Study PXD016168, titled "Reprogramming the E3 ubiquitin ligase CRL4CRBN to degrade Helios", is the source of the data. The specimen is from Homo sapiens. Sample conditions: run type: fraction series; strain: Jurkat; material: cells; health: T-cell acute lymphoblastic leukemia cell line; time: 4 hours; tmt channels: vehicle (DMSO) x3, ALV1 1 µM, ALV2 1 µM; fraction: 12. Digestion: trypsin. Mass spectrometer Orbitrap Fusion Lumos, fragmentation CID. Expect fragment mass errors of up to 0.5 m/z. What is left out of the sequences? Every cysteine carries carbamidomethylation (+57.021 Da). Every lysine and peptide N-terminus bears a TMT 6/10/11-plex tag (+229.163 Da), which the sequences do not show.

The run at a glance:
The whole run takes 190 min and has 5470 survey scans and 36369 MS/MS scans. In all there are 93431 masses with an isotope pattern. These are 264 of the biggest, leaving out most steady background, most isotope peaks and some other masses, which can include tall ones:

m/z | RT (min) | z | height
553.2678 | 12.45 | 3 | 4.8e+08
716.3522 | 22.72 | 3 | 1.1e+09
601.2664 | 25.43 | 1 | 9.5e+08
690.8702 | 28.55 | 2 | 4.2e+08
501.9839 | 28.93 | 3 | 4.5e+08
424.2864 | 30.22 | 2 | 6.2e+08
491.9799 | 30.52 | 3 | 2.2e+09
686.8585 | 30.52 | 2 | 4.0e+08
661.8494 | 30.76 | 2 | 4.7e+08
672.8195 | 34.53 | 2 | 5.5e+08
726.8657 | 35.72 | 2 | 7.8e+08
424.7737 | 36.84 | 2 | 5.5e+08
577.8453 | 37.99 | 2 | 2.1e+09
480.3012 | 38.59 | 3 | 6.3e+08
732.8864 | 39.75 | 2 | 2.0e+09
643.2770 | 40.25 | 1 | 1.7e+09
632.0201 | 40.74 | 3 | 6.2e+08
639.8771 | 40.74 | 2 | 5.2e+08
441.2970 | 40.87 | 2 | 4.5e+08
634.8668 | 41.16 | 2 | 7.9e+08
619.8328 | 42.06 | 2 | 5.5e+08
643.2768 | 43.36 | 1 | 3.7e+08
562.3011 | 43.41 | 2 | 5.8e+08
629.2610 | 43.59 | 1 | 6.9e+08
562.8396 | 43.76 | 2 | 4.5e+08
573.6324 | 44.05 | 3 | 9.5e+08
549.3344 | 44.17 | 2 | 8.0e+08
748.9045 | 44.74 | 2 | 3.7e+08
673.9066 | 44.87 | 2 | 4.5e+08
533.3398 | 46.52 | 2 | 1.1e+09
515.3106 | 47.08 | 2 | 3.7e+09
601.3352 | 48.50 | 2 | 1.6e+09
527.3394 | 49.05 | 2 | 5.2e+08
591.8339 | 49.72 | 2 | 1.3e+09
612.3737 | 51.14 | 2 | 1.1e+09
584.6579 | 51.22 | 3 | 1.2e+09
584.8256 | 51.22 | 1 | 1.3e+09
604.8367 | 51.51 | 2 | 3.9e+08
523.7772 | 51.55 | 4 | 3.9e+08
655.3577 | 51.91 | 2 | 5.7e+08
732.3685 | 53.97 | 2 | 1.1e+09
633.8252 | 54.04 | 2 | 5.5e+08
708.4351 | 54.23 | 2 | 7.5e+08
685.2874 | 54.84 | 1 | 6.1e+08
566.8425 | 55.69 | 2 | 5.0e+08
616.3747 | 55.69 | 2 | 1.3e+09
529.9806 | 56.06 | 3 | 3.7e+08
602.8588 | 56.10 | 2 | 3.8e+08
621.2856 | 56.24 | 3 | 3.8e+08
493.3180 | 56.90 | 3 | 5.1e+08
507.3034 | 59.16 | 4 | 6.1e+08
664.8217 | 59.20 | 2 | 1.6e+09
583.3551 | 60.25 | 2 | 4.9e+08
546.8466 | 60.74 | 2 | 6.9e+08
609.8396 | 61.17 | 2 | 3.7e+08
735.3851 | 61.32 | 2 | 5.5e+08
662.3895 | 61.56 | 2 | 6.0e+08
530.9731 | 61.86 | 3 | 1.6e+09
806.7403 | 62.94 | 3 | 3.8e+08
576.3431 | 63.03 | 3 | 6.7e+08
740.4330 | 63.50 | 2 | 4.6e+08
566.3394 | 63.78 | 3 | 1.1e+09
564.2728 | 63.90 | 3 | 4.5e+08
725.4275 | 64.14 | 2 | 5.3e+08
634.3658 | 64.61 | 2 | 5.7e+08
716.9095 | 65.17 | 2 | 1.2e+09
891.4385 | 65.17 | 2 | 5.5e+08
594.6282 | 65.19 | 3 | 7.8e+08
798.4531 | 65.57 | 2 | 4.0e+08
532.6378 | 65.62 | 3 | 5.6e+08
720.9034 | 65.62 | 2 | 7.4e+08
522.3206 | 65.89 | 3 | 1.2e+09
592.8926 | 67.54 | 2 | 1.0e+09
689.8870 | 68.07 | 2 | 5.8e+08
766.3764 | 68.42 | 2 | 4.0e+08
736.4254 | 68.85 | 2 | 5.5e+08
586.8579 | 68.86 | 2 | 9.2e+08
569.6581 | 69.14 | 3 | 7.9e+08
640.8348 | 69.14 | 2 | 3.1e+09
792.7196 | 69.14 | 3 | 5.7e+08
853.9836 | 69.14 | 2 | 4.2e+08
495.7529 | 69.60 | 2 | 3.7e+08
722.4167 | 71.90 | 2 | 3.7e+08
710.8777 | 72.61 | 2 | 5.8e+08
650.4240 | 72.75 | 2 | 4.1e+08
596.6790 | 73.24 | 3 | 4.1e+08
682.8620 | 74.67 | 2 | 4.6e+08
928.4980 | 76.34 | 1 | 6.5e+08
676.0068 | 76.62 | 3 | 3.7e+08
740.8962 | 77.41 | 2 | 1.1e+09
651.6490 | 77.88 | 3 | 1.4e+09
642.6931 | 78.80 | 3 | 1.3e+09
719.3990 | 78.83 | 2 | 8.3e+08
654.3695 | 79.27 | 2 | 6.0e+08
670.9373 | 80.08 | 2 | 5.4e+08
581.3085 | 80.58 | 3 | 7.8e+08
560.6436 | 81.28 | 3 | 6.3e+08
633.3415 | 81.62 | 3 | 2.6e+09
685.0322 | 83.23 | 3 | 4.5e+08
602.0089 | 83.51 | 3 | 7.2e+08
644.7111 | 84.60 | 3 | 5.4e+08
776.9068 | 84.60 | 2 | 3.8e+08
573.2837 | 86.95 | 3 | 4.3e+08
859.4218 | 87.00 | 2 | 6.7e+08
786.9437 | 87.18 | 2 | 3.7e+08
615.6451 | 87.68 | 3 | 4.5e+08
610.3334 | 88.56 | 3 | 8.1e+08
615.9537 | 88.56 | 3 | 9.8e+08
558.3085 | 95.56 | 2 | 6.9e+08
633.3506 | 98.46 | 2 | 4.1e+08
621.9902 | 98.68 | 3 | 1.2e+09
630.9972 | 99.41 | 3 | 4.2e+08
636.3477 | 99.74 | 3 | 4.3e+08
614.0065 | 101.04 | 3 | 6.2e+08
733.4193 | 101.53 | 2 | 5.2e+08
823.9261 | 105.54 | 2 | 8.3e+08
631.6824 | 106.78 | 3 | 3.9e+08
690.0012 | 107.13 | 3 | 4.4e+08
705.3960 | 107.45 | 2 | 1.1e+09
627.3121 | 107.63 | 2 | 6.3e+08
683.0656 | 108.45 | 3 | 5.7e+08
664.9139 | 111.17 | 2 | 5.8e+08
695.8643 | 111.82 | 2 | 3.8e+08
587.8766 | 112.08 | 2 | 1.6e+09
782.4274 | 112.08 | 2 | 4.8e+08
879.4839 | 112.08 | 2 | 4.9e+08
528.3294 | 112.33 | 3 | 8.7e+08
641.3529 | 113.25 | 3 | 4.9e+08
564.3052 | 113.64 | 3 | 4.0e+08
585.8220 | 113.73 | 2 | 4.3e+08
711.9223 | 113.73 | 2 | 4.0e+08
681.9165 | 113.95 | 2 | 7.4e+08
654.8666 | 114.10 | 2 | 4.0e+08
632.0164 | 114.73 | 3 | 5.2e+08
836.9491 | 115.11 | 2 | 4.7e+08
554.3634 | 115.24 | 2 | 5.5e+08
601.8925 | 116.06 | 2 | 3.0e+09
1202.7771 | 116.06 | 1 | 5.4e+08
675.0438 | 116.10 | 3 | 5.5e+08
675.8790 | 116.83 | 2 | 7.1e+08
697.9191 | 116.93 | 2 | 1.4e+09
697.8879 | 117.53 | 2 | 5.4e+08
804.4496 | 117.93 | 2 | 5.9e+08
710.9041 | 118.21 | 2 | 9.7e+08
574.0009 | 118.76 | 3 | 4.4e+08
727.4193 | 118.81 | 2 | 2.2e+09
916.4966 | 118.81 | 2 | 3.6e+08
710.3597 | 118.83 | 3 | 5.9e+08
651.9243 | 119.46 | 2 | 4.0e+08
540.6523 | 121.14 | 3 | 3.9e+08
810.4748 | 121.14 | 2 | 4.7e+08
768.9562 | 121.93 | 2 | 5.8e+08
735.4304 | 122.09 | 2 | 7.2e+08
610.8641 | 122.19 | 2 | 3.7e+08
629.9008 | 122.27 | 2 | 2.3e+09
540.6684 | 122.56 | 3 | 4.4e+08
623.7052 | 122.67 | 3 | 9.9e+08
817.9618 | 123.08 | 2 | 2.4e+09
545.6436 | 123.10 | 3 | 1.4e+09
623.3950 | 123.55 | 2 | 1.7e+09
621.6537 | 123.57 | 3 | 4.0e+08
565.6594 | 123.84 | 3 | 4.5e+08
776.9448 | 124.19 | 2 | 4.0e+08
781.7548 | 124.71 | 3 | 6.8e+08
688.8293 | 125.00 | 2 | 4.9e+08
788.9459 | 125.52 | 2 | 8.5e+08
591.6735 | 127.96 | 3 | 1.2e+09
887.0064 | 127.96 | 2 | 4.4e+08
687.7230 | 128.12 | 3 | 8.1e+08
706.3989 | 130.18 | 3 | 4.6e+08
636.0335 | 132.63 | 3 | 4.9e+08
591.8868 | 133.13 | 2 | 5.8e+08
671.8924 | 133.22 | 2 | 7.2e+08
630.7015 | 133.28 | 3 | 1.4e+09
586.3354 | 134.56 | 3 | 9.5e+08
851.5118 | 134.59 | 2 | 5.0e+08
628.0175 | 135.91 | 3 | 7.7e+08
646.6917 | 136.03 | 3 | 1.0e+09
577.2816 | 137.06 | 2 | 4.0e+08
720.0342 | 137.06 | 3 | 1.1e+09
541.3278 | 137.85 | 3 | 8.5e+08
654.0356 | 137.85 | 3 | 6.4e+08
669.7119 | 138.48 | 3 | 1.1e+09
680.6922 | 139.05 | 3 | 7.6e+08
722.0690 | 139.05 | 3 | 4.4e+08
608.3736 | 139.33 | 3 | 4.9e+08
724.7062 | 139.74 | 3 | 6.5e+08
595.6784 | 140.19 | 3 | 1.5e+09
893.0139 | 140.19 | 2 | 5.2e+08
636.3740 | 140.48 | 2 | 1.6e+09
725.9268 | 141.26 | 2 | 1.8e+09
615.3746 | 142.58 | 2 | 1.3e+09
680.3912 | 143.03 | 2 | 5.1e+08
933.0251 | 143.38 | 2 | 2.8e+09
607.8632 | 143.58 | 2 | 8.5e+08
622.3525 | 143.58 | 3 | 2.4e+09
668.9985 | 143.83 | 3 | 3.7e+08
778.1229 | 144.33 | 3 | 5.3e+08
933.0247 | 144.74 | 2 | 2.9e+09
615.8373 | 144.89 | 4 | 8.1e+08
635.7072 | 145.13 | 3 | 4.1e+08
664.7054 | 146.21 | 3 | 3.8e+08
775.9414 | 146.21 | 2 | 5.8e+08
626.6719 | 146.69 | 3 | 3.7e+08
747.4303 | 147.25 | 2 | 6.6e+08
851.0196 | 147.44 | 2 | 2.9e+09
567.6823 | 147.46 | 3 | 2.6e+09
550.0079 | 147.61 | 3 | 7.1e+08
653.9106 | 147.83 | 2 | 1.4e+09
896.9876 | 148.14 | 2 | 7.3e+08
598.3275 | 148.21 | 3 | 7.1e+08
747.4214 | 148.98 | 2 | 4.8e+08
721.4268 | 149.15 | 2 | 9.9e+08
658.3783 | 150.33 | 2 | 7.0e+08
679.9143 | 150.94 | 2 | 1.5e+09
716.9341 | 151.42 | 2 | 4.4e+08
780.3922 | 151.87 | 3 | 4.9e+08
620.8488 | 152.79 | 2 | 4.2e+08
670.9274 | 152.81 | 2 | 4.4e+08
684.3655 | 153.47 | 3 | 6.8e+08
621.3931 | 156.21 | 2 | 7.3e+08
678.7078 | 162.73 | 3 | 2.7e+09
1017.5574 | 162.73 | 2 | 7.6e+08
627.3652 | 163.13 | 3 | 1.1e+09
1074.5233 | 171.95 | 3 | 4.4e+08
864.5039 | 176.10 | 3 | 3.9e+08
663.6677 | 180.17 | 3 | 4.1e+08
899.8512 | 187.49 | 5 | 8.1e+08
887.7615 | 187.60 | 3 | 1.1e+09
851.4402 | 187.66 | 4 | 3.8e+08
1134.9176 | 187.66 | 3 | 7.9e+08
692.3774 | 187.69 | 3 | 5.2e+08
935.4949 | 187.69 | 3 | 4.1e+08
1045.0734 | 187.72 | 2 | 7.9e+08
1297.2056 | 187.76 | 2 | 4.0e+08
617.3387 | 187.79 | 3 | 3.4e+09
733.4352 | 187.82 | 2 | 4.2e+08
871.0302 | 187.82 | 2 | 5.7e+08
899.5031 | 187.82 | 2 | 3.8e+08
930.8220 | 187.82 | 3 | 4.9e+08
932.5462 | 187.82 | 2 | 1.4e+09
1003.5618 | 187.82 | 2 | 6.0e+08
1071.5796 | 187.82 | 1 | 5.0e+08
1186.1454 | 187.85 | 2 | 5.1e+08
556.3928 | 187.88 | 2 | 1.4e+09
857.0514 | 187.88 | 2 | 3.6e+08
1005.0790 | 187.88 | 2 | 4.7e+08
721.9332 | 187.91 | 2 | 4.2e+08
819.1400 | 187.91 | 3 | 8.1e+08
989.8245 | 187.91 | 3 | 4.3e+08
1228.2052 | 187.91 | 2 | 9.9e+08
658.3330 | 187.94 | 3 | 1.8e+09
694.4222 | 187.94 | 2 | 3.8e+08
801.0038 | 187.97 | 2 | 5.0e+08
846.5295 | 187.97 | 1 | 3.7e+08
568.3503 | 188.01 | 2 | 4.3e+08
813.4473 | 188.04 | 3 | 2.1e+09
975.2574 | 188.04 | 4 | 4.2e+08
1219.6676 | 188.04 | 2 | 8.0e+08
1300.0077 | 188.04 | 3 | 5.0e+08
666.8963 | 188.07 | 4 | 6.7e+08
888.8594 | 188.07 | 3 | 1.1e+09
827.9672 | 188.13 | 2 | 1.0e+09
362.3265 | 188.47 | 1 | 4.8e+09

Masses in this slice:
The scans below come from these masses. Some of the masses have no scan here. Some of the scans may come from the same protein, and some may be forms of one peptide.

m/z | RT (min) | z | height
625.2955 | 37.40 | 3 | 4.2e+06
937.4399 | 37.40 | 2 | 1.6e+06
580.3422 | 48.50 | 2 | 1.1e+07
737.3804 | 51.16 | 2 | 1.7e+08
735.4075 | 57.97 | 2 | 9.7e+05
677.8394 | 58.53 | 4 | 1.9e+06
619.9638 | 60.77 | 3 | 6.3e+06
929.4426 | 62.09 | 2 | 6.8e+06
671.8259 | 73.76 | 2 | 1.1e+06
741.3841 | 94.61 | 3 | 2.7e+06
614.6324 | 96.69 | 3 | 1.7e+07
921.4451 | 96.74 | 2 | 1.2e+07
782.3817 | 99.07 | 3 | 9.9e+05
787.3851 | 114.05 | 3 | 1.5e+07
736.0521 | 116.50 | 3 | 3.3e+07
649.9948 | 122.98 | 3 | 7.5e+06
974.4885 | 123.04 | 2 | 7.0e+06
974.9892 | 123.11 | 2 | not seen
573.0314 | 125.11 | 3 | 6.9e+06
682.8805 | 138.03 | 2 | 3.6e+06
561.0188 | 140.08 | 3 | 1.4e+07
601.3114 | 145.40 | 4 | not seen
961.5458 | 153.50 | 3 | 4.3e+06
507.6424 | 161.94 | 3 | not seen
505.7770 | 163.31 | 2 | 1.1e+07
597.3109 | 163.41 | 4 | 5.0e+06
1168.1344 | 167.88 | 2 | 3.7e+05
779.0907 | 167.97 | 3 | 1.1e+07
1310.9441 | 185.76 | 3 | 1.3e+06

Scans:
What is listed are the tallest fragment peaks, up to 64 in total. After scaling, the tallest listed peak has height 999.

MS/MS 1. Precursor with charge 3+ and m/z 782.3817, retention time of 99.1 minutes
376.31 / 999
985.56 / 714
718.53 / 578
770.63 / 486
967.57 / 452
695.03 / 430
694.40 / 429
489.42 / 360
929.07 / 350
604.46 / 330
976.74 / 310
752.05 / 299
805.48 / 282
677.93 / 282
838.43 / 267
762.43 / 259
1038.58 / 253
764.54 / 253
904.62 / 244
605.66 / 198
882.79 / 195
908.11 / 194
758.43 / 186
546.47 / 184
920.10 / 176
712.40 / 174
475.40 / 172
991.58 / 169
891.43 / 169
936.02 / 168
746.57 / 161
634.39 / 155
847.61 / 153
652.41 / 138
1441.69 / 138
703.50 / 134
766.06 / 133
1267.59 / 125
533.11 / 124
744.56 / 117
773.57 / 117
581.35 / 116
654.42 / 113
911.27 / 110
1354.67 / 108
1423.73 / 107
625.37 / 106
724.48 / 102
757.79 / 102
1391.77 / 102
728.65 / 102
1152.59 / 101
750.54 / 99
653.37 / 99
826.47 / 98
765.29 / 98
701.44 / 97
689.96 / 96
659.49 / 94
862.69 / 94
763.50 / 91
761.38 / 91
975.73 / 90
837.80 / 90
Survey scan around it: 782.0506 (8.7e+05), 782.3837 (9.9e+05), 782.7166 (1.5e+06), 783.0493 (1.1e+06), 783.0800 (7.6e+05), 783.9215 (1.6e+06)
Leading candidate: YDSVSGEANDSSWNDIK
Posterior probability: 99%
Also possible: none in contention
Source protein: Eukaryotic translation initiation factor 2-alpha kinase 3 (EIF2AK3, Q9NZJ5)
Assignments: y1 376.31; y2 489.42; y3 604.46; b10-H2O²⁺ 625.37; b10²⁺ 634.39; y9²⁺ 654.42; b11²⁺ 677.93; y10²⁺ 689.96; b4 694.40; y4-NH3 701.44; b12-H2O²⁺ 712.40; y4 718.53; b13-H2O²⁺ 805.48; y13²⁺ 826.47; b6 838.43; b14-H2O²⁺ 862.69; y5 904.62; b15²⁺ 929.07; b7 967.57; b16-H2O²⁺ or y16²⁺ 976.74; b16²⁺ 985.56; y6 991.58; b8 1038.58; b9 1152.59; b10 1267.59; b11 1354.67; b12-H2O 1423.73; b12 1441.69

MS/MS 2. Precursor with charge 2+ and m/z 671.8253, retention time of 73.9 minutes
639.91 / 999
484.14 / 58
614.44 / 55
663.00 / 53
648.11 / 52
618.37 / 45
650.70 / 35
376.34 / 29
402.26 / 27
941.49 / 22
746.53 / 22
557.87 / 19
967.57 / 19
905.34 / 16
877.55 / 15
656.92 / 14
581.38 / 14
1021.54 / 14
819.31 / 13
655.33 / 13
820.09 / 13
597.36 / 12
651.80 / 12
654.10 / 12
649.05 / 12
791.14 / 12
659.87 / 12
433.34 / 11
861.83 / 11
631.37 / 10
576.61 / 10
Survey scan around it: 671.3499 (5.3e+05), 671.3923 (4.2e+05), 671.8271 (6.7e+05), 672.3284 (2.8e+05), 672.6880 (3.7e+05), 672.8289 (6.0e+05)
Leading candidate: GDCLAFQM(ox)R
Posterior probability: 90%
Also possible: none in contention
Source protein: ADP-ribosylation factor-like protein 6-interacting protein 4 (ARL6IP4, Q66PJ3)
Assignments: b2 402.26; parent-H2O²⁺ 663.00; b5 746.53; y7 941.49

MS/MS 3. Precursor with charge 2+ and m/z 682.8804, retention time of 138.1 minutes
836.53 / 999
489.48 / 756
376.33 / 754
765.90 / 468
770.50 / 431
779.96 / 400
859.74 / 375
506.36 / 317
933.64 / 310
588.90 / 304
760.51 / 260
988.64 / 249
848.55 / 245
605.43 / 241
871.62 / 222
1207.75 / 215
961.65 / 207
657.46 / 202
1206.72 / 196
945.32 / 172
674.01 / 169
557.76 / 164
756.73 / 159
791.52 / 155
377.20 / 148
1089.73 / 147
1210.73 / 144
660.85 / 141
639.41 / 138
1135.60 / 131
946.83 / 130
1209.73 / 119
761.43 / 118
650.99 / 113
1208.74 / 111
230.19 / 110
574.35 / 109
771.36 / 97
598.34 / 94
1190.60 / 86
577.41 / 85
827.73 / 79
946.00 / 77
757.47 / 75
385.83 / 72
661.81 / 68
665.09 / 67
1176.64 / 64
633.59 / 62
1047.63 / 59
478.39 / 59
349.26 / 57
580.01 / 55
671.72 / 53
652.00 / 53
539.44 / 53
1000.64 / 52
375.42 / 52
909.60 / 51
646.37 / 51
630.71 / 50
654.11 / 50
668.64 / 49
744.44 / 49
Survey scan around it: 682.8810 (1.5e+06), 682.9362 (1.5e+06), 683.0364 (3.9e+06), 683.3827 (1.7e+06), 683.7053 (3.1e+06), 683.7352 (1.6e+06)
Leading candidate: FEVWGLQTR
Posterior probability: 99%
Also possible: none in contention
Source protein: Cytoplasmic phosphatidylinositol transfer protein 1 (PITPNC1, Q9UKF7)
Assignments: a1 349.26; a2 478.39; b2 506.36; y5 574.35; a3 577.41; b3 605.43; parent-H2O²⁺ 674.01; y6 760.51; y6 M+1 761.43; b4 791.52; b5 848.55; y7 859.74; b6 961.65; y8 988.64; b7 1089.73; b8 1190.60

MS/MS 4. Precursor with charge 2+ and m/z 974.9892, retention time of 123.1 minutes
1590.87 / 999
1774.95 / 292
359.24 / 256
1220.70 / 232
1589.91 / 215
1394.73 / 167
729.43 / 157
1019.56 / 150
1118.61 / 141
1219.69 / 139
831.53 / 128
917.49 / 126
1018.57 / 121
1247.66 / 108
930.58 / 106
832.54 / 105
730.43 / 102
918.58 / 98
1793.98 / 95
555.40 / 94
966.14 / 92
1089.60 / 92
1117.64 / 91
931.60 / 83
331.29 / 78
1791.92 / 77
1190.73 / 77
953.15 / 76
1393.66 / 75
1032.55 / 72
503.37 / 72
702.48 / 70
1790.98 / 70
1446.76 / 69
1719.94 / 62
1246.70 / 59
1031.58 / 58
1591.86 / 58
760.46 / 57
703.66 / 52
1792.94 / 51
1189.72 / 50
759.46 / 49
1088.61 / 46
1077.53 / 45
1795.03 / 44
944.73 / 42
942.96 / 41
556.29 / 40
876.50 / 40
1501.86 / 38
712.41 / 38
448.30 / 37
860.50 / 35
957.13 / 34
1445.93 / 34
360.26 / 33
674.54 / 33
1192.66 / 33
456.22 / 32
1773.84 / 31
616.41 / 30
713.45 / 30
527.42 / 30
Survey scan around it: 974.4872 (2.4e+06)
Leading candidate: EPVFEVTGMPENVDR with an M+1 precursor
Posterior probability: 99%
Also possible: none in contention
Source protein: RNA-binding E3 ubiquitin-protein ligase MEX3C (MEX3C, Q5U5Q3) (or a close relative)
Assignments: a1 331.29; b1 359.24; b1 M+1 360.26; b2 456.22; y4 503.37; a3 527.42; b3 555.40; b3 M+1 556.29; a4 674.54; b4 702.48; y6-NH3 712.41; y6 729.43; b5 831.53; y7 860.50; y8 917.49; b6 930.58; y9 1018.57; b7 1031.58; b8 1088.61; y10 1117.64; b9 1219.69; y11 1246.70; y12 1393.66; b11 1445.93; y14 1589.91; b14 1773.84

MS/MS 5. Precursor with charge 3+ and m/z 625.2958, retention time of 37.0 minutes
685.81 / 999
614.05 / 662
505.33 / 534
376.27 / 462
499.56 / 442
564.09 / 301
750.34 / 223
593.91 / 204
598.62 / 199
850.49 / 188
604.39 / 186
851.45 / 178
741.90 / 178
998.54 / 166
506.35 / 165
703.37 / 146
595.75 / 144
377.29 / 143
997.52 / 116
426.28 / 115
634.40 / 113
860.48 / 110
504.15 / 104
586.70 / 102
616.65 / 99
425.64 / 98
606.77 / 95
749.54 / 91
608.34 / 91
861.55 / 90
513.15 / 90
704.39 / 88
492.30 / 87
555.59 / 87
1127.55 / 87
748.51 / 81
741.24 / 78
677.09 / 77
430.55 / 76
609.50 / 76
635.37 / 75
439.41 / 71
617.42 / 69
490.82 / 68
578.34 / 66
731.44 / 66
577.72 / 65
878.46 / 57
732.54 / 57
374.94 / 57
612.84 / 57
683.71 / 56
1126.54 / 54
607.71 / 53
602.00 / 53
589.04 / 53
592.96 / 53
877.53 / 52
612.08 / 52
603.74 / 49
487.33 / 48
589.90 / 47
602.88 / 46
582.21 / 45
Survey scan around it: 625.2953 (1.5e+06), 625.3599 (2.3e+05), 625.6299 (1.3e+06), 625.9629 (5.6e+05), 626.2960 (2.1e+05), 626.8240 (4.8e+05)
Leading candidate: M(ox)DPNFM(ox)ENEEK
Posterior probability: 99%
Also possible: none in contention
Source protein: Pre-mRNA-splicing factor CWC22 homolog (CWC22, Q9HCG8)
Assignments: y1 376.27; b5²⁺ 425.64; y5²⁺ 439.41; y2-H2O 487.33; b2 492.30; b6²⁺ 499.56; y2 505.33; y2 M+1 506.35; y6²⁺ 513.15; b7²⁺ 564.09; y7²⁺ 586.70; y3 634.40; b4 703.37; b4 M+1 704.39; y4-NH3 731.44; y4 748.51; y10²⁺ 749.54; b5 850.49; y5-NH3 860.48; y5 877.53; b6 997.52; b7 1126.54

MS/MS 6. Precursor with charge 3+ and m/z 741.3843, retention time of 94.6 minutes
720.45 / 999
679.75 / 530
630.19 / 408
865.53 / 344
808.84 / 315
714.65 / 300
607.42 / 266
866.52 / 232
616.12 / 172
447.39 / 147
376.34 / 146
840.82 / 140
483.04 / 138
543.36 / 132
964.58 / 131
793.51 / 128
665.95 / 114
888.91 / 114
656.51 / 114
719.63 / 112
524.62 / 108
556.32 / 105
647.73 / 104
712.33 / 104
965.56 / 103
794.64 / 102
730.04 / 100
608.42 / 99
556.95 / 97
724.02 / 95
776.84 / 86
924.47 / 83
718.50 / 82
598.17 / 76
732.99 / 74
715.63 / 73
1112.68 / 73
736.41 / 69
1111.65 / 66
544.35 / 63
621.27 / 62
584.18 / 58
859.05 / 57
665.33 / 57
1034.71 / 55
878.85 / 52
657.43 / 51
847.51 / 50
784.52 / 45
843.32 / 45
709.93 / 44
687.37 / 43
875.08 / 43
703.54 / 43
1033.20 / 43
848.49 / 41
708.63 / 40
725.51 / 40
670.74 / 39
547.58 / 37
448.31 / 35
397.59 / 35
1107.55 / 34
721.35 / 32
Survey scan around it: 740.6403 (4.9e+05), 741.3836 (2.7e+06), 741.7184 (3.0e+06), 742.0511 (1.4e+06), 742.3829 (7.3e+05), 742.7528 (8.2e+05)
Leading candidate: LAELHGNM(ox)FVEECAK
Posterior probability: 99%
Also possible: none in contention
Source protein: NAD-dependent protein deacylase sirtuin-6 (SIRT6, Q8N6T7)
Assignments: y1 376.34; y2 447.39; y2 M+1 448.31; b7²⁺ or y6²⁺ 483.04; b3 543.36; b3 M+1 544.35; y7²⁺ or b8²⁺ 556.32; y3 607.42; y3 M+1 608.42; b9²⁺ or y8²⁺ 630.19; b4 656.51; b4 M+1 657.43; b10²⁺ 679.75; y4-H2O 718.50; y4 736.41; b5 793.51; b12²⁺ 808.84; y12²⁺ 840.82; y5-H2O 847.51; y5 865.53; y5 M+1 866.52; b13²⁺ 888.91; y6 or b7 964.58

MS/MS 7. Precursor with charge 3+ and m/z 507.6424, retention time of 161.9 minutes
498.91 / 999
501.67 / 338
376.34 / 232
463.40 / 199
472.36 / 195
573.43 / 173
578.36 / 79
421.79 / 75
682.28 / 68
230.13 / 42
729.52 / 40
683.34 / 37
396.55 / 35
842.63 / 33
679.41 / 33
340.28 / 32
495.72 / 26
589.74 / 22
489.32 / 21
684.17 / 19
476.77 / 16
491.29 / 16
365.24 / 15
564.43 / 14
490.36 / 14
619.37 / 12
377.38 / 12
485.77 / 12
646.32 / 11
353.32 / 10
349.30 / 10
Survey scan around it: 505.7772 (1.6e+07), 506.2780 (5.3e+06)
Leading candidate: ADSLLLTAMK
Posterior probability: 90%
Also possible: none in contention
Source protein: Sterol regulatory element-binding protein 1 (SREBF1, P36956)
Assignments: y4²⁺ 340.28; y1 376.34; y1 M+1 377.38; b6²⁺ 421.79; b7-H2O²⁺ 463.40; b7²⁺ 472.36; y2-H2O 489.32; b8-H2O²⁺ 498.91; parent-H2O³⁺ 501.67; b9²⁺ 573.43; y3 578.36; y4 679.41; b5 729.52; b6 842.63

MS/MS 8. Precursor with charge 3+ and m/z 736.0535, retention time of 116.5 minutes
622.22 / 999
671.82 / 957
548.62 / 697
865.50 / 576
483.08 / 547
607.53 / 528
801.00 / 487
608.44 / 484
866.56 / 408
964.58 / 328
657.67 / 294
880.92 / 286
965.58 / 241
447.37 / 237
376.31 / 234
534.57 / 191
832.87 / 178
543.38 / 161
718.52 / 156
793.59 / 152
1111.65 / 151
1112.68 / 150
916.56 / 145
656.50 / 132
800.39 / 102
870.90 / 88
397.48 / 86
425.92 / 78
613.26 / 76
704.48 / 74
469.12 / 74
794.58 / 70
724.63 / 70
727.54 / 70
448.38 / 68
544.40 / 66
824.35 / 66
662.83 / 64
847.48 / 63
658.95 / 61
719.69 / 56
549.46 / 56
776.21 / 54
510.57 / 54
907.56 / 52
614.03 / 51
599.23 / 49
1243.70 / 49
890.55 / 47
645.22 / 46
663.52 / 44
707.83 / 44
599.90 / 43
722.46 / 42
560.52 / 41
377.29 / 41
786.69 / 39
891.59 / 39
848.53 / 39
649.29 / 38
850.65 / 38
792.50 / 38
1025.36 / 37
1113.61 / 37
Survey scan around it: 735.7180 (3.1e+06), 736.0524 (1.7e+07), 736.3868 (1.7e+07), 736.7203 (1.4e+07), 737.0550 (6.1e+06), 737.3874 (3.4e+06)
Compared with scan 6, the neutral mass is about 15.99 Da lighter. The peaks in common include that scan's b3, b4, b5, y1, y2, y3 and y5. Moved by the same mass, divided by the ion's charge: that scan's b10²⁺ to 671.82, b12²⁺ to 800.39, b13²⁺ to 880.92, y12²⁺ to 832.87.
Leading candidate: LAELHGNMFVEECAK
Posterior probability: 99%
Also possible: none in contention
Source protein: NAD-dependent protein deacylase sirtuin-6 (SIRT6, Q8N6T7)
Assignments: y1 376.31; y1 M+1 377.29; b5²⁺ 397.48; b6²⁺ 425.92; y2 447.37; y2 M+1 448.38; b7²⁺ 483.08; b3 543.38; b3 M+1 544.40; b8²⁺ 548.62; y3 607.53; b4 656.50; b10²⁺ 671.82; y4-H2O 718.52; y4-H2O M+1 719.69; b5 793.59; b5 M+1 794.58; b12²⁺ 800.39; y12²⁺ 832.87; y5-H2O 847.48; b6 850.65; y5 865.50; y5 M+1 866.56; b13²⁺ 880.92; y6 964.58; y6 M+1 965.58; y7 1111.65

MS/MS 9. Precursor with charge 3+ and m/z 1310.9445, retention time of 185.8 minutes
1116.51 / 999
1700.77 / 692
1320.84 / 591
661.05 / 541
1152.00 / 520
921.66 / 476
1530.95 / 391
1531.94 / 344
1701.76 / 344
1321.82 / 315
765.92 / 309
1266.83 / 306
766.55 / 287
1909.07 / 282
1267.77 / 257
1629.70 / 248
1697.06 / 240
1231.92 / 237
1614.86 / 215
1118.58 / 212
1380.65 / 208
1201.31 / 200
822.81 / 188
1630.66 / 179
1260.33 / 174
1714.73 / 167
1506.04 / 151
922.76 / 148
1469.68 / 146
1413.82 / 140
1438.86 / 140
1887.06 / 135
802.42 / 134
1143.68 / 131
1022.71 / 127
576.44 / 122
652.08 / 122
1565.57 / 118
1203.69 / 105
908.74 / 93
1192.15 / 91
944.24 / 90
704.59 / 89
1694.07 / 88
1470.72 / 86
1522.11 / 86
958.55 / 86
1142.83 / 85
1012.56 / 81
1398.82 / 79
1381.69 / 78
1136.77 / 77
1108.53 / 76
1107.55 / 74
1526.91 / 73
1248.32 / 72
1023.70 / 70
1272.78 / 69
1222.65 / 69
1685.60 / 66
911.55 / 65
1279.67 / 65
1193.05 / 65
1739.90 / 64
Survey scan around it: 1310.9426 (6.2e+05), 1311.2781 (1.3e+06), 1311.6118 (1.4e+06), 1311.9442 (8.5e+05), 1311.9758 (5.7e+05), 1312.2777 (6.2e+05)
Leading candidate: CNPSNSS(ph)PSSAACAPSCAGDLPLPSNTPTFSIK
Posterior probability: 55%
Also possible: CNPSNS(ph)SPSSAACAPSCAGDLPLPSNTPTFSIK (15%); CNPSNSSPS(ph)SAACAPSCAGDLPLPSNTPTFSIK (10%); CNPSNSSPSS(ph)AACAPSCAGDLPLPSNTPTFSIK (10%)
Positional isomers that this scan does not fully resolve.
Source protein: Denticleless protein homolog (DTL, Q9NZJ0)
Assignments, taking the likeliest candidate: y3 576.44; y10²⁺ 661.05; y12²⁺ 765.92; b5 802.42; y13²⁺ 822.81; y15²⁺ 908.74; y6 921.66; y6 M+1 922.76; y16²⁺ 944.24; b7-H3PO4 958.55; y7 1022.71; y7 M+1 1023.70; y19²⁺ 1116.51; y8 1136.77; y20-H2O²⁺ 1142.83; y20²⁺ or b21-H3PO4²⁺ 1152.00; b21-H2O²⁺ 1192.15; b21²⁺ 1201.31; y21²⁺ 1231.92; y10 1320.84; y10 M+1 1321.82; b11-H2O 1380.65; b12 1469.68; b12 M+1 1470.72; b27²⁺ 1506.04; y27²⁺ 1522.11; y12 1530.95; y12 M+1 1531.94; y28²⁺ 1565.57; b13 1629.70; b13 M+1 1630.66; b14 1700.77; b14 M+1 1701.76; y31²⁺ 1714.73; y16 1887.06

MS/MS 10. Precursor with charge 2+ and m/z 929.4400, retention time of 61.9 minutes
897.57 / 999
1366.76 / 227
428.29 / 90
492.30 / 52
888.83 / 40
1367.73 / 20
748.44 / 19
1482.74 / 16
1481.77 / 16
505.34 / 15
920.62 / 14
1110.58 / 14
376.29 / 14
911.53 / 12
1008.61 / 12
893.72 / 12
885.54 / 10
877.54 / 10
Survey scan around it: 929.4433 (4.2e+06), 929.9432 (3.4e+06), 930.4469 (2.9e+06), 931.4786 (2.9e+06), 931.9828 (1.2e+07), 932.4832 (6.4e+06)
Compared with scan 5, the neutral mass is about 16.00 Da lighter. The peaks in common include scan 5's b2, y1 and y4. Shifted by that mass: that scan's b7 to 1110.58.
Leading candidate: M(ox)DPNFMENEEK
Posterior probability: 99%
Also possible: none in contention
Source protein: Pre-mRNA-splicing factor CWC22 homolog (CWC22, Q9HCG8)
Assignments: y1 376.29; b2 492.30; y4 748.44; b7 1110.58; y9 1366.76; y9 M+1 1367.73; b10 1482.74

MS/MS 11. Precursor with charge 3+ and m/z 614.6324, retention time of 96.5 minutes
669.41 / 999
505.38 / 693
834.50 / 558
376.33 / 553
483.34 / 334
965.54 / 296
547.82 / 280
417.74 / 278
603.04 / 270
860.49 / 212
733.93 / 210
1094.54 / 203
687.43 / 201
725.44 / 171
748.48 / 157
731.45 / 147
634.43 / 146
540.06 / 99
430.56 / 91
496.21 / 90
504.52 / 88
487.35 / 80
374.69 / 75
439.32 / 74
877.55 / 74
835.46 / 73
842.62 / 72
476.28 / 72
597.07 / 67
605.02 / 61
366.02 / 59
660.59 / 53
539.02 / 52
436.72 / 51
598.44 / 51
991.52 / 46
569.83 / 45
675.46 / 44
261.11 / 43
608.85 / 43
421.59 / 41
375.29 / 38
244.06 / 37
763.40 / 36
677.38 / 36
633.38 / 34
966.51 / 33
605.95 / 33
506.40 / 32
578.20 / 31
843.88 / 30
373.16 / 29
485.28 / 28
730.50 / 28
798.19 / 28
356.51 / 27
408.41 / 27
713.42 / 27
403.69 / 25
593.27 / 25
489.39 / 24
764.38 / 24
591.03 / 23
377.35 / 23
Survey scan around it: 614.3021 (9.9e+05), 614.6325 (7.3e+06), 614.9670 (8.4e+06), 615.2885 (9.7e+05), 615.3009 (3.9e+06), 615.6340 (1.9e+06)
Against scan 10, this peptide measures about 15.99 Da lighter. Recurring here: that scan's y1 and y4. Shifted by that mass: that scan's b2 to 476.28, b7 to 1094.54.
Leading candidate: MDPNFMENEEK
Posterior probability: 99%
Also possible: none in contention
Source protein: Pre-mRNA-splicing factor CWC22 homolog (CWC22, Q9HCG8)
Assignments: y1 376.33; y1 M+1 377.35; b5²⁺ 417.74; y5²⁺ 439.32; b2 476.28; b6²⁺ 483.34; y2-H2O 487.35; y2 505.38; y2 M+1 506.40; b7²⁺ 547.82; b8²⁺ 605.02; y3 634.43; b9²⁺ or b4-H2O 669.41; b4 687.43; y4-H2O 730.50; y4-NH3 731.45; b10²⁺ 733.93; y4 748.48; b5 834.50; b5 M+1 835.46; y5-NH3 860.49; y5 877.55; b6 965.54; b6 M+1 966.51; y6-NH3 991.52; b7 1094.54

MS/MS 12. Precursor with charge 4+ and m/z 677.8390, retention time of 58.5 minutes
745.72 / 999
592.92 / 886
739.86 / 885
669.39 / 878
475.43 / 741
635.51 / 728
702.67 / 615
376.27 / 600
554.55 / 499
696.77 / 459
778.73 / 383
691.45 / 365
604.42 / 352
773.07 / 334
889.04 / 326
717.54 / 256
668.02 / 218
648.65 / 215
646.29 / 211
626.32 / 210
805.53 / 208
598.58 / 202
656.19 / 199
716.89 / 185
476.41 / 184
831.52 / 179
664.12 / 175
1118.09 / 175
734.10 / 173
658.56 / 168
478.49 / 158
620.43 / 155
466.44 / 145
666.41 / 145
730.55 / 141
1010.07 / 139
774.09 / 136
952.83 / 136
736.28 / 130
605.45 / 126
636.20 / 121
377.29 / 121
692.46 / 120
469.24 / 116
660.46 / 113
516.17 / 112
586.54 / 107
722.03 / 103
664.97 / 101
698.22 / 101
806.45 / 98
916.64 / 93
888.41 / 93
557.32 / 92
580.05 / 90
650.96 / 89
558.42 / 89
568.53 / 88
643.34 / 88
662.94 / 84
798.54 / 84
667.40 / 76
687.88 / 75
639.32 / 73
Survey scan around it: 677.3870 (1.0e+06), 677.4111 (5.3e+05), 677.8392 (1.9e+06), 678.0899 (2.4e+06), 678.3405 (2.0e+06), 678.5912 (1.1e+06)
Leading candidate: RDISTEGFCHLDDQNSEVK
Posterior probability: 99%
Also possible: none in contention
Source protein: Nucleic acid dioxygenase ALKBH1 (ALKBH1, Q13686)
Assignments: y1 376.27; y1 M+1 377.29; b6²⁺ 466.44; y2 475.43; y2 M+1 476.41; b12³⁺ 554.55; b13³⁺ 592.92; y3 604.42; y3 M+1 605.45; b14³⁺ 635.51; b9²⁺ 648.65; y4 691.45; y4 M+1 692.46; b16³⁺ 702.67; b10²⁺ 716.89; b17³⁺ 745.72; b18³⁺ 778.73; y5 805.53; y5 M+1 806.45; b13²⁺ 888.41

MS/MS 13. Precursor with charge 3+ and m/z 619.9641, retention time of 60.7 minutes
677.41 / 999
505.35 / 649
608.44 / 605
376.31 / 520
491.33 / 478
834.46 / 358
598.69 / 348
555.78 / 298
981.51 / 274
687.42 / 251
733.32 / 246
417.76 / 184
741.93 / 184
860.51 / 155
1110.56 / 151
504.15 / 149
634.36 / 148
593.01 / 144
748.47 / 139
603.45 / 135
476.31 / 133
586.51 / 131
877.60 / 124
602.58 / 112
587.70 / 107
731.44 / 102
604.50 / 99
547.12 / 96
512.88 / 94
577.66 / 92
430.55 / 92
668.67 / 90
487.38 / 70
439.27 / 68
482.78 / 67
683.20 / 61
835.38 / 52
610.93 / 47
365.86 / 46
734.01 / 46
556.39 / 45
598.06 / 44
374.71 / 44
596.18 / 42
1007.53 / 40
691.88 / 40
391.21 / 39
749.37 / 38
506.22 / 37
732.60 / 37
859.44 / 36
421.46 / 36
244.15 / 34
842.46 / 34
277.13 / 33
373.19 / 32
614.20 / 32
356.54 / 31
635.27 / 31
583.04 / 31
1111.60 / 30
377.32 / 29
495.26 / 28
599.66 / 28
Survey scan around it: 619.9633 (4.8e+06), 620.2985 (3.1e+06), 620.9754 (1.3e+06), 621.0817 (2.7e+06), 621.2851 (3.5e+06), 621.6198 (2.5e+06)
Same neutral mass as scan 10, at another charge. A modification may sit on another residue here, which would move the fragments between the two sites. Recurring here: that scan's b7, y1 and y4.
Leading candidate: MDPNFM(ox)ENEEK
Posterior probability: 99%
Also possible: none in contention
Source protein: Pre-mRNA-splicing factor CWC22 homolog (CWC22, Q9HCG8)
Assignments: y1 376.31; y1 M+1 377.32; b5²⁺ 417.76; y5²⁺ 439.27; b2 476.31; y2-H2O 487.38; b6²⁺ 491.33; y2 505.35; y2 M+1 506.22; y6²⁺ 512.88; b7²⁺ 555.78; y7²⁺ 586.51; y3 634.36; y3 M+1 635.27; b9²⁺ 677.41; b4 687.42; y9²⁺ 691.88; y4-NH3 731.44; y4-NH3 M+1 732.60; b10²⁺ 741.93; y4 748.47; b5 834.46; b5 M+1 835.38; y5-NH3 860.51; y5 877.60; b6 981.51; y6-NH3 1007.53; b7 1110.56; b7 M+1 1111.60

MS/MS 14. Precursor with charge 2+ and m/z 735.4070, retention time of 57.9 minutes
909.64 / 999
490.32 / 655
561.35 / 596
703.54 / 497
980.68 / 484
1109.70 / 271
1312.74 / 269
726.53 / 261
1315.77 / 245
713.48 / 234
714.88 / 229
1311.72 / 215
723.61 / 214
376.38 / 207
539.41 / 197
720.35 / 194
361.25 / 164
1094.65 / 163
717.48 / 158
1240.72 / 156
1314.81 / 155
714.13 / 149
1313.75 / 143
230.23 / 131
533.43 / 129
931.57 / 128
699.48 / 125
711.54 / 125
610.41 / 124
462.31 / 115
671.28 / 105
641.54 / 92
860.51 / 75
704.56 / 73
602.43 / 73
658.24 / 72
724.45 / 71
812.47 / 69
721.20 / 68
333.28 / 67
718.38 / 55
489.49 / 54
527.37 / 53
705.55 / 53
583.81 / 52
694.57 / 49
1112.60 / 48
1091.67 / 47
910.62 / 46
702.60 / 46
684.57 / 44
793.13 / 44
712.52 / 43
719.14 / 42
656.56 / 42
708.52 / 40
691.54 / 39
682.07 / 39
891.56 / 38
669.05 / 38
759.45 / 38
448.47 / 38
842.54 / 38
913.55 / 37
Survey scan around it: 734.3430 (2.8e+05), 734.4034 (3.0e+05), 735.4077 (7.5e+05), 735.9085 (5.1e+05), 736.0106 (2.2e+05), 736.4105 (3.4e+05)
Leading candidate: MEAPTTAYK
Posterior probability: 99%
Also possible: none in contention
Source protein: Hematopoietic lineage cell-specific protein (HCLS1, P14317)
Assignments: a1 333.28; b1 361.25; y1 376.38; a2 462.31; b2 490.32; a3 533.43; y2 539.41; b3 561.35; y3 610.41; y4-NH3 694.57; y4 711.54; y4 M+1 712.52; parent-H2O²⁺ 726.53; b5 759.45; y5 812.47; b6-H2O 842.54; b6 860.51; y6-H2O 891.56; y6 909.64; y6 M+1 910.62; b7-H2O 913.55; b7 931.57; y7 980.68; y8-H2O 1091.67; b8 1094.65; y8 1109.70

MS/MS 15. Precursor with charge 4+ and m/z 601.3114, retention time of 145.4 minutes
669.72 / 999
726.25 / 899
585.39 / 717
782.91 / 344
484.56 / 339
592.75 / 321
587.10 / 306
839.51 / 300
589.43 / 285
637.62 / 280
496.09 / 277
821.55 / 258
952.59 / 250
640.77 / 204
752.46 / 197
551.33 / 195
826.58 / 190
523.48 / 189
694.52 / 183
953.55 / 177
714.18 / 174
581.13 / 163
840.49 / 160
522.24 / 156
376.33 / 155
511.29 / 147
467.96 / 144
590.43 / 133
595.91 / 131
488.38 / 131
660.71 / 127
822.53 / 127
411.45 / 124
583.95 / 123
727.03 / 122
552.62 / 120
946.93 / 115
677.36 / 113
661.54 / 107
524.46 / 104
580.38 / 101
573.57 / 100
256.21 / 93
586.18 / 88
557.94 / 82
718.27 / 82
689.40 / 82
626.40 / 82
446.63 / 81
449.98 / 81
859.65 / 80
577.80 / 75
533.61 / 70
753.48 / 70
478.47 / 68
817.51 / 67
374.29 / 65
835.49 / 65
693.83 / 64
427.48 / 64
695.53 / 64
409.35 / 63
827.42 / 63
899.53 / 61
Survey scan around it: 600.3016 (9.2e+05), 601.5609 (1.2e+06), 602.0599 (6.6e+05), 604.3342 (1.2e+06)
Leading candidate: IMDYSLLM(ox)SIHNIDHAQR
Posterior probability: 99%
Also possible: none in contention
Source protein: Putative PIP5K1A and PSMD4-like protein (PIPSL, A2A3N6) (or a close relative)
Assignments: y4²⁺ 256.21; y3 374.29; y7²⁺ 427.48; y12³⁺ 484.56; y4 511.29; y13³⁺ 522.24; y9²⁺ 552.62; y10-H2O²⁺ 587.10; b3 589.43; b3 M+1 590.43; y10²⁺ 595.91; y5 626.40; y11²⁺ 669.72; y12²⁺ 726.25; b4 752.46; b4 M+1 753.48; b5-H2O 821.55; b5-H2O M+1 822.53; y7-H2O 835.49; b5 839.51; b5 M+1 840.49; b14²⁺ 946.93; b6 952.59; b6 M+1 953.55

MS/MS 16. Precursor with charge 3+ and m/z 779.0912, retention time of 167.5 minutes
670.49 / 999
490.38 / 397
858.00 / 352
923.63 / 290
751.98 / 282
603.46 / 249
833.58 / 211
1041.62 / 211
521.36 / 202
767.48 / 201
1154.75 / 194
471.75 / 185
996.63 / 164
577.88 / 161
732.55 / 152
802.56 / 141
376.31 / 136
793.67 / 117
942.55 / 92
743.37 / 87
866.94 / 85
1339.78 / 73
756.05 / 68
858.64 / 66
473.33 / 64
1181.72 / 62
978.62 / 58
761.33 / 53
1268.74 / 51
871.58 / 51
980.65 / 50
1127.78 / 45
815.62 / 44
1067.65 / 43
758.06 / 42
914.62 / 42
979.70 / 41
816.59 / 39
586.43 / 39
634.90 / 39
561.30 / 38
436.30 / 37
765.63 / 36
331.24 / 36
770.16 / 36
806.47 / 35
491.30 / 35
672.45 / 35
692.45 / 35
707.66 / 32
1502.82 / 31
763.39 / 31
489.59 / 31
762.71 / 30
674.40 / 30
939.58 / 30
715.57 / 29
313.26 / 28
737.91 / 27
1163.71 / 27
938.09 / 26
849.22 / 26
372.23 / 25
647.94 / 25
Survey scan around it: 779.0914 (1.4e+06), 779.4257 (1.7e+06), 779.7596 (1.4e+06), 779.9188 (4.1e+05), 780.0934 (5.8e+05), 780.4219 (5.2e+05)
Leading candidate: TPEDAQAVINAYTEINK
Posterior probability: 99%
Also possible: none in contention
Source protein: La-related protein 7 (LARP7, Q4G0J3)
Assignments: b1 331.24; y1 376.31; b7²⁺ 471.75; y2-NH3 473.33; y2 490.38; y2 M+1 491.30; b8²⁺ 521.36; b9²⁺ 577.88; y3-NH3 586.43; y3 603.46; b10²⁺ 634.90; y9²⁺ 647.94; b11²⁺ 670.49; b4 672.45; y4 732.55; b5 743.37; b12²⁺ 751.98; b13-H2O²⁺ 793.67; b13²⁺ 802.56; y5-H2O 815.62; y5 833.58; b14-H2O²⁺ 858.00; b14²⁺ 866.94; b6 871.58; b15²⁺ 923.63; b7 942.55; y6-H2O 978.62; y6-H2O M+1 979.70; b16²⁺ 980.65; y6 996.63; b8 1041.62; y7 1067.65; b9 1154.75; y8-H2O 1163.71; y8 1181.72; b10 1268.74; b11 1339.78; b12 1502.82

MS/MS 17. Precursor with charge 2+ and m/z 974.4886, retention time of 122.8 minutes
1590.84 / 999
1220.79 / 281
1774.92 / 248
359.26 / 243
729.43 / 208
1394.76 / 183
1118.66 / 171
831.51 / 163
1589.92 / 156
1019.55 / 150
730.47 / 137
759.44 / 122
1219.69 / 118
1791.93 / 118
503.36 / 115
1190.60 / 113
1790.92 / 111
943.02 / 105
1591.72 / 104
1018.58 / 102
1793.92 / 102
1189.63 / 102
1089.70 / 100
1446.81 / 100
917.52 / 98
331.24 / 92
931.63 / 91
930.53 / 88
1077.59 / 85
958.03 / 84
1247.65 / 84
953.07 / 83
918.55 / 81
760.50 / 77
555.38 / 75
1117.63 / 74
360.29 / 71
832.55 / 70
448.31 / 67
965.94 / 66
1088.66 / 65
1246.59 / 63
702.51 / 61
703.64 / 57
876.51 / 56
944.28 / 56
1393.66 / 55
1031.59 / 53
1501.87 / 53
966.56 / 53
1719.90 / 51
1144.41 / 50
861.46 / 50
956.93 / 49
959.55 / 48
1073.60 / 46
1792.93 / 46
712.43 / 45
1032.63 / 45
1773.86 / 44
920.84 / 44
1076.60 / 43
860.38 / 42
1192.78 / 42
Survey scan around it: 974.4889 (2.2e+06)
Leading candidate: EPVFEVTGMPENVDR
Posterior probability: 99%
Also possible: none in contention
Source protein: RNA-binding E3 ubiquitin-protein ligase MEX3C (MEX3C, Q5U5Q3) (or a close relative)
Assignments: a1 331.24; b1 359.26; b1 M+1 360.29; y4 503.36; b3 555.38; b4 702.51; y6-NH3 712.43; y6 729.43; b5 831.51; b5 M+1 832.55; y7 860.38; y8 917.52; b6 930.53; y9 1018.58; b7 1031.59; b8 1088.66; y10 1117.63; b9 1219.69; y11 1246.59; y12 1393.66; y14 1589.92; b14 1773.86

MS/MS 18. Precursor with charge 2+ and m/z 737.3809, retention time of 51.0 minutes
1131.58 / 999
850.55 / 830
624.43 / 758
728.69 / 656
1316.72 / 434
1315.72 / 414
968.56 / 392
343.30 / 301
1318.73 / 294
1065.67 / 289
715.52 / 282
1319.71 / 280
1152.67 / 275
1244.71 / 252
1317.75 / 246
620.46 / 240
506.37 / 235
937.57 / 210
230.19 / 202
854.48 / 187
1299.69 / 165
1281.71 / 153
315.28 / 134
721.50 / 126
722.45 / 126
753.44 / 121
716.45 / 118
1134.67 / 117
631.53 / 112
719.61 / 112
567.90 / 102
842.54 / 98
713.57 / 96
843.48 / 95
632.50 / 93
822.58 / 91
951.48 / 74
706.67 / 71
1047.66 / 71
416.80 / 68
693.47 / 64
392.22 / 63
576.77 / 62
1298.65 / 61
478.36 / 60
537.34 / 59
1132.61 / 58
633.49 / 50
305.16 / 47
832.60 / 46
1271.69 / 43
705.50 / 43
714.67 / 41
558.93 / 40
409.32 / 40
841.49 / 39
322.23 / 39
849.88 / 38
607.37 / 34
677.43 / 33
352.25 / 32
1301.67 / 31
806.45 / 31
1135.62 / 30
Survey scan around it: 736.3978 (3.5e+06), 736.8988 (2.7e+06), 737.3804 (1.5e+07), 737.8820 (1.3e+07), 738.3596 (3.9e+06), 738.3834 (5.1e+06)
Leading candidate: LYNTESQSFR
Posterior probability: 99%
Also possible: none in contention
Source protein: Denticleless protein homolog (DTL, Q9NZJ0)
Assignments: y2-NH3 305.16; a1 315.28; y2 322.23; b1 343.30; y3-NH3 392.22; y3 409.32; a2 478.36; b2 506.37; y4 537.34; y5-NH3 607.37; b3 620.46; y5 624.43; a4 693.47; b4 721.50; parent-H2O²⁺ 728.69; y6 753.44; a5 822.58; b5-H2O 832.60; b5 850.55; y7 854.48; b6 937.57; y8-NH3 951.48; y8 968.56; b7-H2O 1047.66; b7 1065.67; y9 1131.58; y9 M+1 1132.61; b8-H2O 1134.67; b8 1152.67; a9 1271.69; b9-H2O 1281.71; b9 1299.69

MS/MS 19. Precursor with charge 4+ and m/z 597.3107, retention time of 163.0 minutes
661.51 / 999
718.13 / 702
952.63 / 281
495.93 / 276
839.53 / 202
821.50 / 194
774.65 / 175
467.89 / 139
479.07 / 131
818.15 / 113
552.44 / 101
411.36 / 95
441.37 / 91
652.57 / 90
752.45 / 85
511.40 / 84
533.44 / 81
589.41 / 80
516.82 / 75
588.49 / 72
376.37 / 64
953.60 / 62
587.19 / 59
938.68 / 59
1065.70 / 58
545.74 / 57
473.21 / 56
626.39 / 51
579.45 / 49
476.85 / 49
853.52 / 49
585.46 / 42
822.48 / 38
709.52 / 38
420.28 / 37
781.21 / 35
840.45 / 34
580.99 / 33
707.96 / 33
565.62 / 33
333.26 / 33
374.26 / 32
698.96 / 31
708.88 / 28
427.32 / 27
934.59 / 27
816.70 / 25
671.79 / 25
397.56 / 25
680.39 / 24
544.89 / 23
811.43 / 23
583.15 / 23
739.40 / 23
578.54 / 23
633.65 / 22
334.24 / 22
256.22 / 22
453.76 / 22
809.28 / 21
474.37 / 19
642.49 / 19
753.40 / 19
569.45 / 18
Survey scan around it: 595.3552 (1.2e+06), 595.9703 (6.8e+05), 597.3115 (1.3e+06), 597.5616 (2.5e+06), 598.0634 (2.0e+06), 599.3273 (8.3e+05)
Relative to scan 15, the neutral mass is about 16.00 Da lighter. Recurring here: that scan's b5, b6, y3, y4, y4²⁺, y5, y7²⁺ and y9²⁺. Moved by the same mass, divided by the ion's charge: that scan's b14²⁺ to 938.68, y11²⁺ to 661.51, y12²⁺ to 718.13, y12³⁺ to 479.07.
Leading candidate: IMDYSLLMSIHNIDHAQR
Posterior probability: 99%
Also possible: none in contention
Source protein: Putative PIP5K1A and PSMD4-like protein (PIPSL, A2A3N6) (or a close relative)
Assignments: y4²⁺ 256.22; y3 374.26; y7²⁺ 427.32; y11³⁺ 441.37; y12³⁺ 479.07; y8²⁺ 495.93; y4 511.40; b7²⁺ 533.44; y9²⁺ 552.44; b3 589.41; y5 626.39; y11-H2O²⁺ 652.57; y11²⁺ 661.51; b10²⁺ 698.96; y12²⁺ 718.13; y6 739.40; b4 752.45; b4 M+1 753.40; y13²⁺ 774.65; y14²⁺ 818.15; b5-H2O 821.50; b5-H2O M+1 822.48; b5 839.53; b5 M+1 840.45; y7 853.52; b6-H2O 934.59; b14²⁺ 938.68; b6 952.63; b6 M+1 953.60; b7 1065.70

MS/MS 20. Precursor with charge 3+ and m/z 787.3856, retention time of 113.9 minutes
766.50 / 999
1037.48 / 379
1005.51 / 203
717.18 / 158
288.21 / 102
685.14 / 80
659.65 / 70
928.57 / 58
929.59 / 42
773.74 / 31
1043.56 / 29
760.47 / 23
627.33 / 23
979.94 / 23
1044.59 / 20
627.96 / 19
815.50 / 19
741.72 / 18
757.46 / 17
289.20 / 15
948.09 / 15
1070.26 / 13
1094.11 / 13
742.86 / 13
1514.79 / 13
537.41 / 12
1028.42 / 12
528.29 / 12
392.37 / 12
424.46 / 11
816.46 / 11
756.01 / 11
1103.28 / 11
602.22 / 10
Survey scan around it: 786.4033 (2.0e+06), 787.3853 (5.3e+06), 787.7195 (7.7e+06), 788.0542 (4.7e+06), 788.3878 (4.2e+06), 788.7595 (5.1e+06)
Leading candidate: SM(ox)NLRPEEDDIPWEDLR
Posterior probability: 99%
Also possible: none in contention
Source protein: N-alpha-acetyltransferase 25, NatB auxiliary subunit (NAA25, Q14CX7)
Assignments: y2 288.21; b9²⁺ 659.65; b10²⁺ 717.18; b11²⁺ 773.74; y7 928.57; y7 M+1 929.59; b14²⁺ 979.94; y8 1043.56; y8 M+1 1044.59

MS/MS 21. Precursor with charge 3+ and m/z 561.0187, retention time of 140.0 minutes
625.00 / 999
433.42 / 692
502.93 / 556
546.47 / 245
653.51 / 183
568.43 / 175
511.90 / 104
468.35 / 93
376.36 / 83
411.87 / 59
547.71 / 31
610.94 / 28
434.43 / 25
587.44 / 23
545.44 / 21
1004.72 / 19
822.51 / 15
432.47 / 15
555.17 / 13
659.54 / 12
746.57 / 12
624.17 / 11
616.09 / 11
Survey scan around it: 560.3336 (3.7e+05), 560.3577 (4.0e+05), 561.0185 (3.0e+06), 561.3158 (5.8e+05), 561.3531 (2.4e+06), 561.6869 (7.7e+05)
Leading candidate: HINVELSLLGK
Posterior probability: 99%
Also possible: none in contention
Source protein: Large ribosomal subunit protein uL6 (RPL9, P32969)
Assignments: y1 376.36; b5²⁺ 411.87; y2 433.42; y2 M+1 434.43; b6²⁺ 468.35; b7-H2O²⁺ 502.93; b7²⁺ 511.90; y3 546.47; b8²⁺ 568.43; b9²⁺ 625.00; b10²⁺ 653.51; y4 659.54; y5 746.57; b5 822.51

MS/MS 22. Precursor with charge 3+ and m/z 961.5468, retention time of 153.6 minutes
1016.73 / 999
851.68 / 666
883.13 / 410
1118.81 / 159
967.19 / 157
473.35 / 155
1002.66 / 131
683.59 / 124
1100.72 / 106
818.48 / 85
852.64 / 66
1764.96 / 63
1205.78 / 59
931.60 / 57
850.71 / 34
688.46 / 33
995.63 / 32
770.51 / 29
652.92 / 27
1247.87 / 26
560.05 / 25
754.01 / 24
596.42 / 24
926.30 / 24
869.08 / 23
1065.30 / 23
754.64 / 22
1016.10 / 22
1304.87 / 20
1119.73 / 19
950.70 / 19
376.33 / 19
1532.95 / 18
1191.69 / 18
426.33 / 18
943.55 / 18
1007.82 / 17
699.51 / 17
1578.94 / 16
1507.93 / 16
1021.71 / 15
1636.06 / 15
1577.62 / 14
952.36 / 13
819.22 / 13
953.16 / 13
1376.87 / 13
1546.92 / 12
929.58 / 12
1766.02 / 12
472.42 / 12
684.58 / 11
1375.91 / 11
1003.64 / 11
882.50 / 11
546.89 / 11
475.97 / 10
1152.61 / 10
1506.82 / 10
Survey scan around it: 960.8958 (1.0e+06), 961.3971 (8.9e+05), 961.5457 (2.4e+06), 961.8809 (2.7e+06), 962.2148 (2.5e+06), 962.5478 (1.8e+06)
Leading candidate: RSPEAPQPVIAMEEPAVPAPLPK
Posterior probability: 99%
Also possible: none in contention
Source protein: Hematopoietic lineage cell-specific protein (HCLS1, P14317)
Assignments: y2 or b2 473.35; y9²⁺ 560.05; b9²⁺ 596.42; b10²⁺ 652.92; y4 683.59; y4 M+1 684.58; b11²⁺ 688.46; b4 699.51; b12²⁺ 754.01; b5 770.51; b13²⁺ 818.48; y6 851.68; y6 M+1 852.64; b14²⁺ 883.13; b15²⁺ 931.60; b16²⁺ 967.19; b7 995.63; b17²⁺ 1016.73; b18²⁺ 1065.30; b19²⁺ 1100.72; y9 1118.81; y9 M+1 1119.73; y10 1247.87; b10 1304.87; y11 1376.87; y12 1507.93; y13 1578.94; b14 1764.96; b14 M+1 1766.02

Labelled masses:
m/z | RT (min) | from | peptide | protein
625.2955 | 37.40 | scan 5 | M(ox)DPNFM(ox)ENEEK | CWC22
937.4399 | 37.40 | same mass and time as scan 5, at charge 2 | M(ox)DPNFM(ox)ENEEK | CWC22
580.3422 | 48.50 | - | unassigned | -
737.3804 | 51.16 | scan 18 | LYNTESQSFR | DTL
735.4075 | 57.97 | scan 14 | MEAPTTAYK | HCLS1
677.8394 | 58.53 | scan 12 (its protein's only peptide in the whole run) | RDISTEGFCHLDDQNSEVK | ALKBH1 (rests on one peptide)
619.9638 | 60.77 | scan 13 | MDPNFM(ox)ENEEK | CWC22
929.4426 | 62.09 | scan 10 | M(ox)DPNFMENEEK | CWC22
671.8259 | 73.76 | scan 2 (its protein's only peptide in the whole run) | GDCLAFQM(ox)R | ARL6IP4 (rests on one peptide)
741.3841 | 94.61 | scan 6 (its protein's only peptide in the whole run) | LAELHGNM(ox)FVEECAK | SIRT6 (rests on one peptide)
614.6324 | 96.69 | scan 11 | MDPNFMENEEK | CWC22
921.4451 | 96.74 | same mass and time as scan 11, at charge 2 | MDPNFMENEEK | CWC22
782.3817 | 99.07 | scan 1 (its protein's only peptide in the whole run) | YDSVSGEANDSSWNDIK | EIF2AK3 (rests on one peptide)
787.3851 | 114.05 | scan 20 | SM(ox)NLRPEEDDIPWEDLR | NAA25
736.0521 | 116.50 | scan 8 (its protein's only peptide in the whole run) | LAELHGNMFVEECAK | SIRT6 (rests on one peptide)
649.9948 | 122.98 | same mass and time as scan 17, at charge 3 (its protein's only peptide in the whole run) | EPVFEVTGMPENVDR | MEX3C (or a close relative) (rests on one peptide)
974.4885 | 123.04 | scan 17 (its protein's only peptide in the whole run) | EPVFEVTGMPENVDR | MEX3C (or a close relative) (rests on one peptide)
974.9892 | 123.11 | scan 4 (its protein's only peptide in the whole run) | EPVFEVTGMPENVDR with an M+1 precursor | MEX3C (or a close relative) (rests on one peptide)
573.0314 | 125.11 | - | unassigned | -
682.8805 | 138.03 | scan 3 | FEVWGLQTR | PITPNC1
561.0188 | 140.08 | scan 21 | HINVELSLLGK | RPL9
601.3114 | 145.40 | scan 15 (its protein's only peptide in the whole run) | IMDYSLLM(ox)SIHNIDHAQR | PIPSL (or a close relative) (rests on one peptide)
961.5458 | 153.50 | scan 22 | RSPEAPQPVIAMEEPAVPAPLPK | HCLS1
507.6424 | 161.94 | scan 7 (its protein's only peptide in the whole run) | ADSLLLTAMK | SREBF1 (rests on one peptide)
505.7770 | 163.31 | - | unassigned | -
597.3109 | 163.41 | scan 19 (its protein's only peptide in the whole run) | IMDYSLLMSIHNIDHAQR | PIPSL (or a close relative) (rests on one peptide)
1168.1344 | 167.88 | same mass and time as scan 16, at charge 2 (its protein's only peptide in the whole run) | TPEDAQAVINAYTEINK | LARP7 (rests on one peptide)
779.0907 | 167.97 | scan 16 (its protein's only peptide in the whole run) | TPEDAQAVINAYTEINK | LARP7 (rests on one peptide)
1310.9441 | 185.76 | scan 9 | CNPSNSS(ph)PSSAACAPSCAGDLPLPSNTPTFSIK (site uncertain) | DTL

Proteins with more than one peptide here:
- Scans 9 and 18: 2 peptides of Denticleless protein homolog (DTL, Q9NZJ0). These scans cover residues 78-87 and 438-470 of its 730 residues.
- Scans 14 and 22: 2 peptides of Hematopoietic lineage cell-specific protein (HCLS1, P14317). These scans cover residues 215-223 and 274-296 of its 486 residues.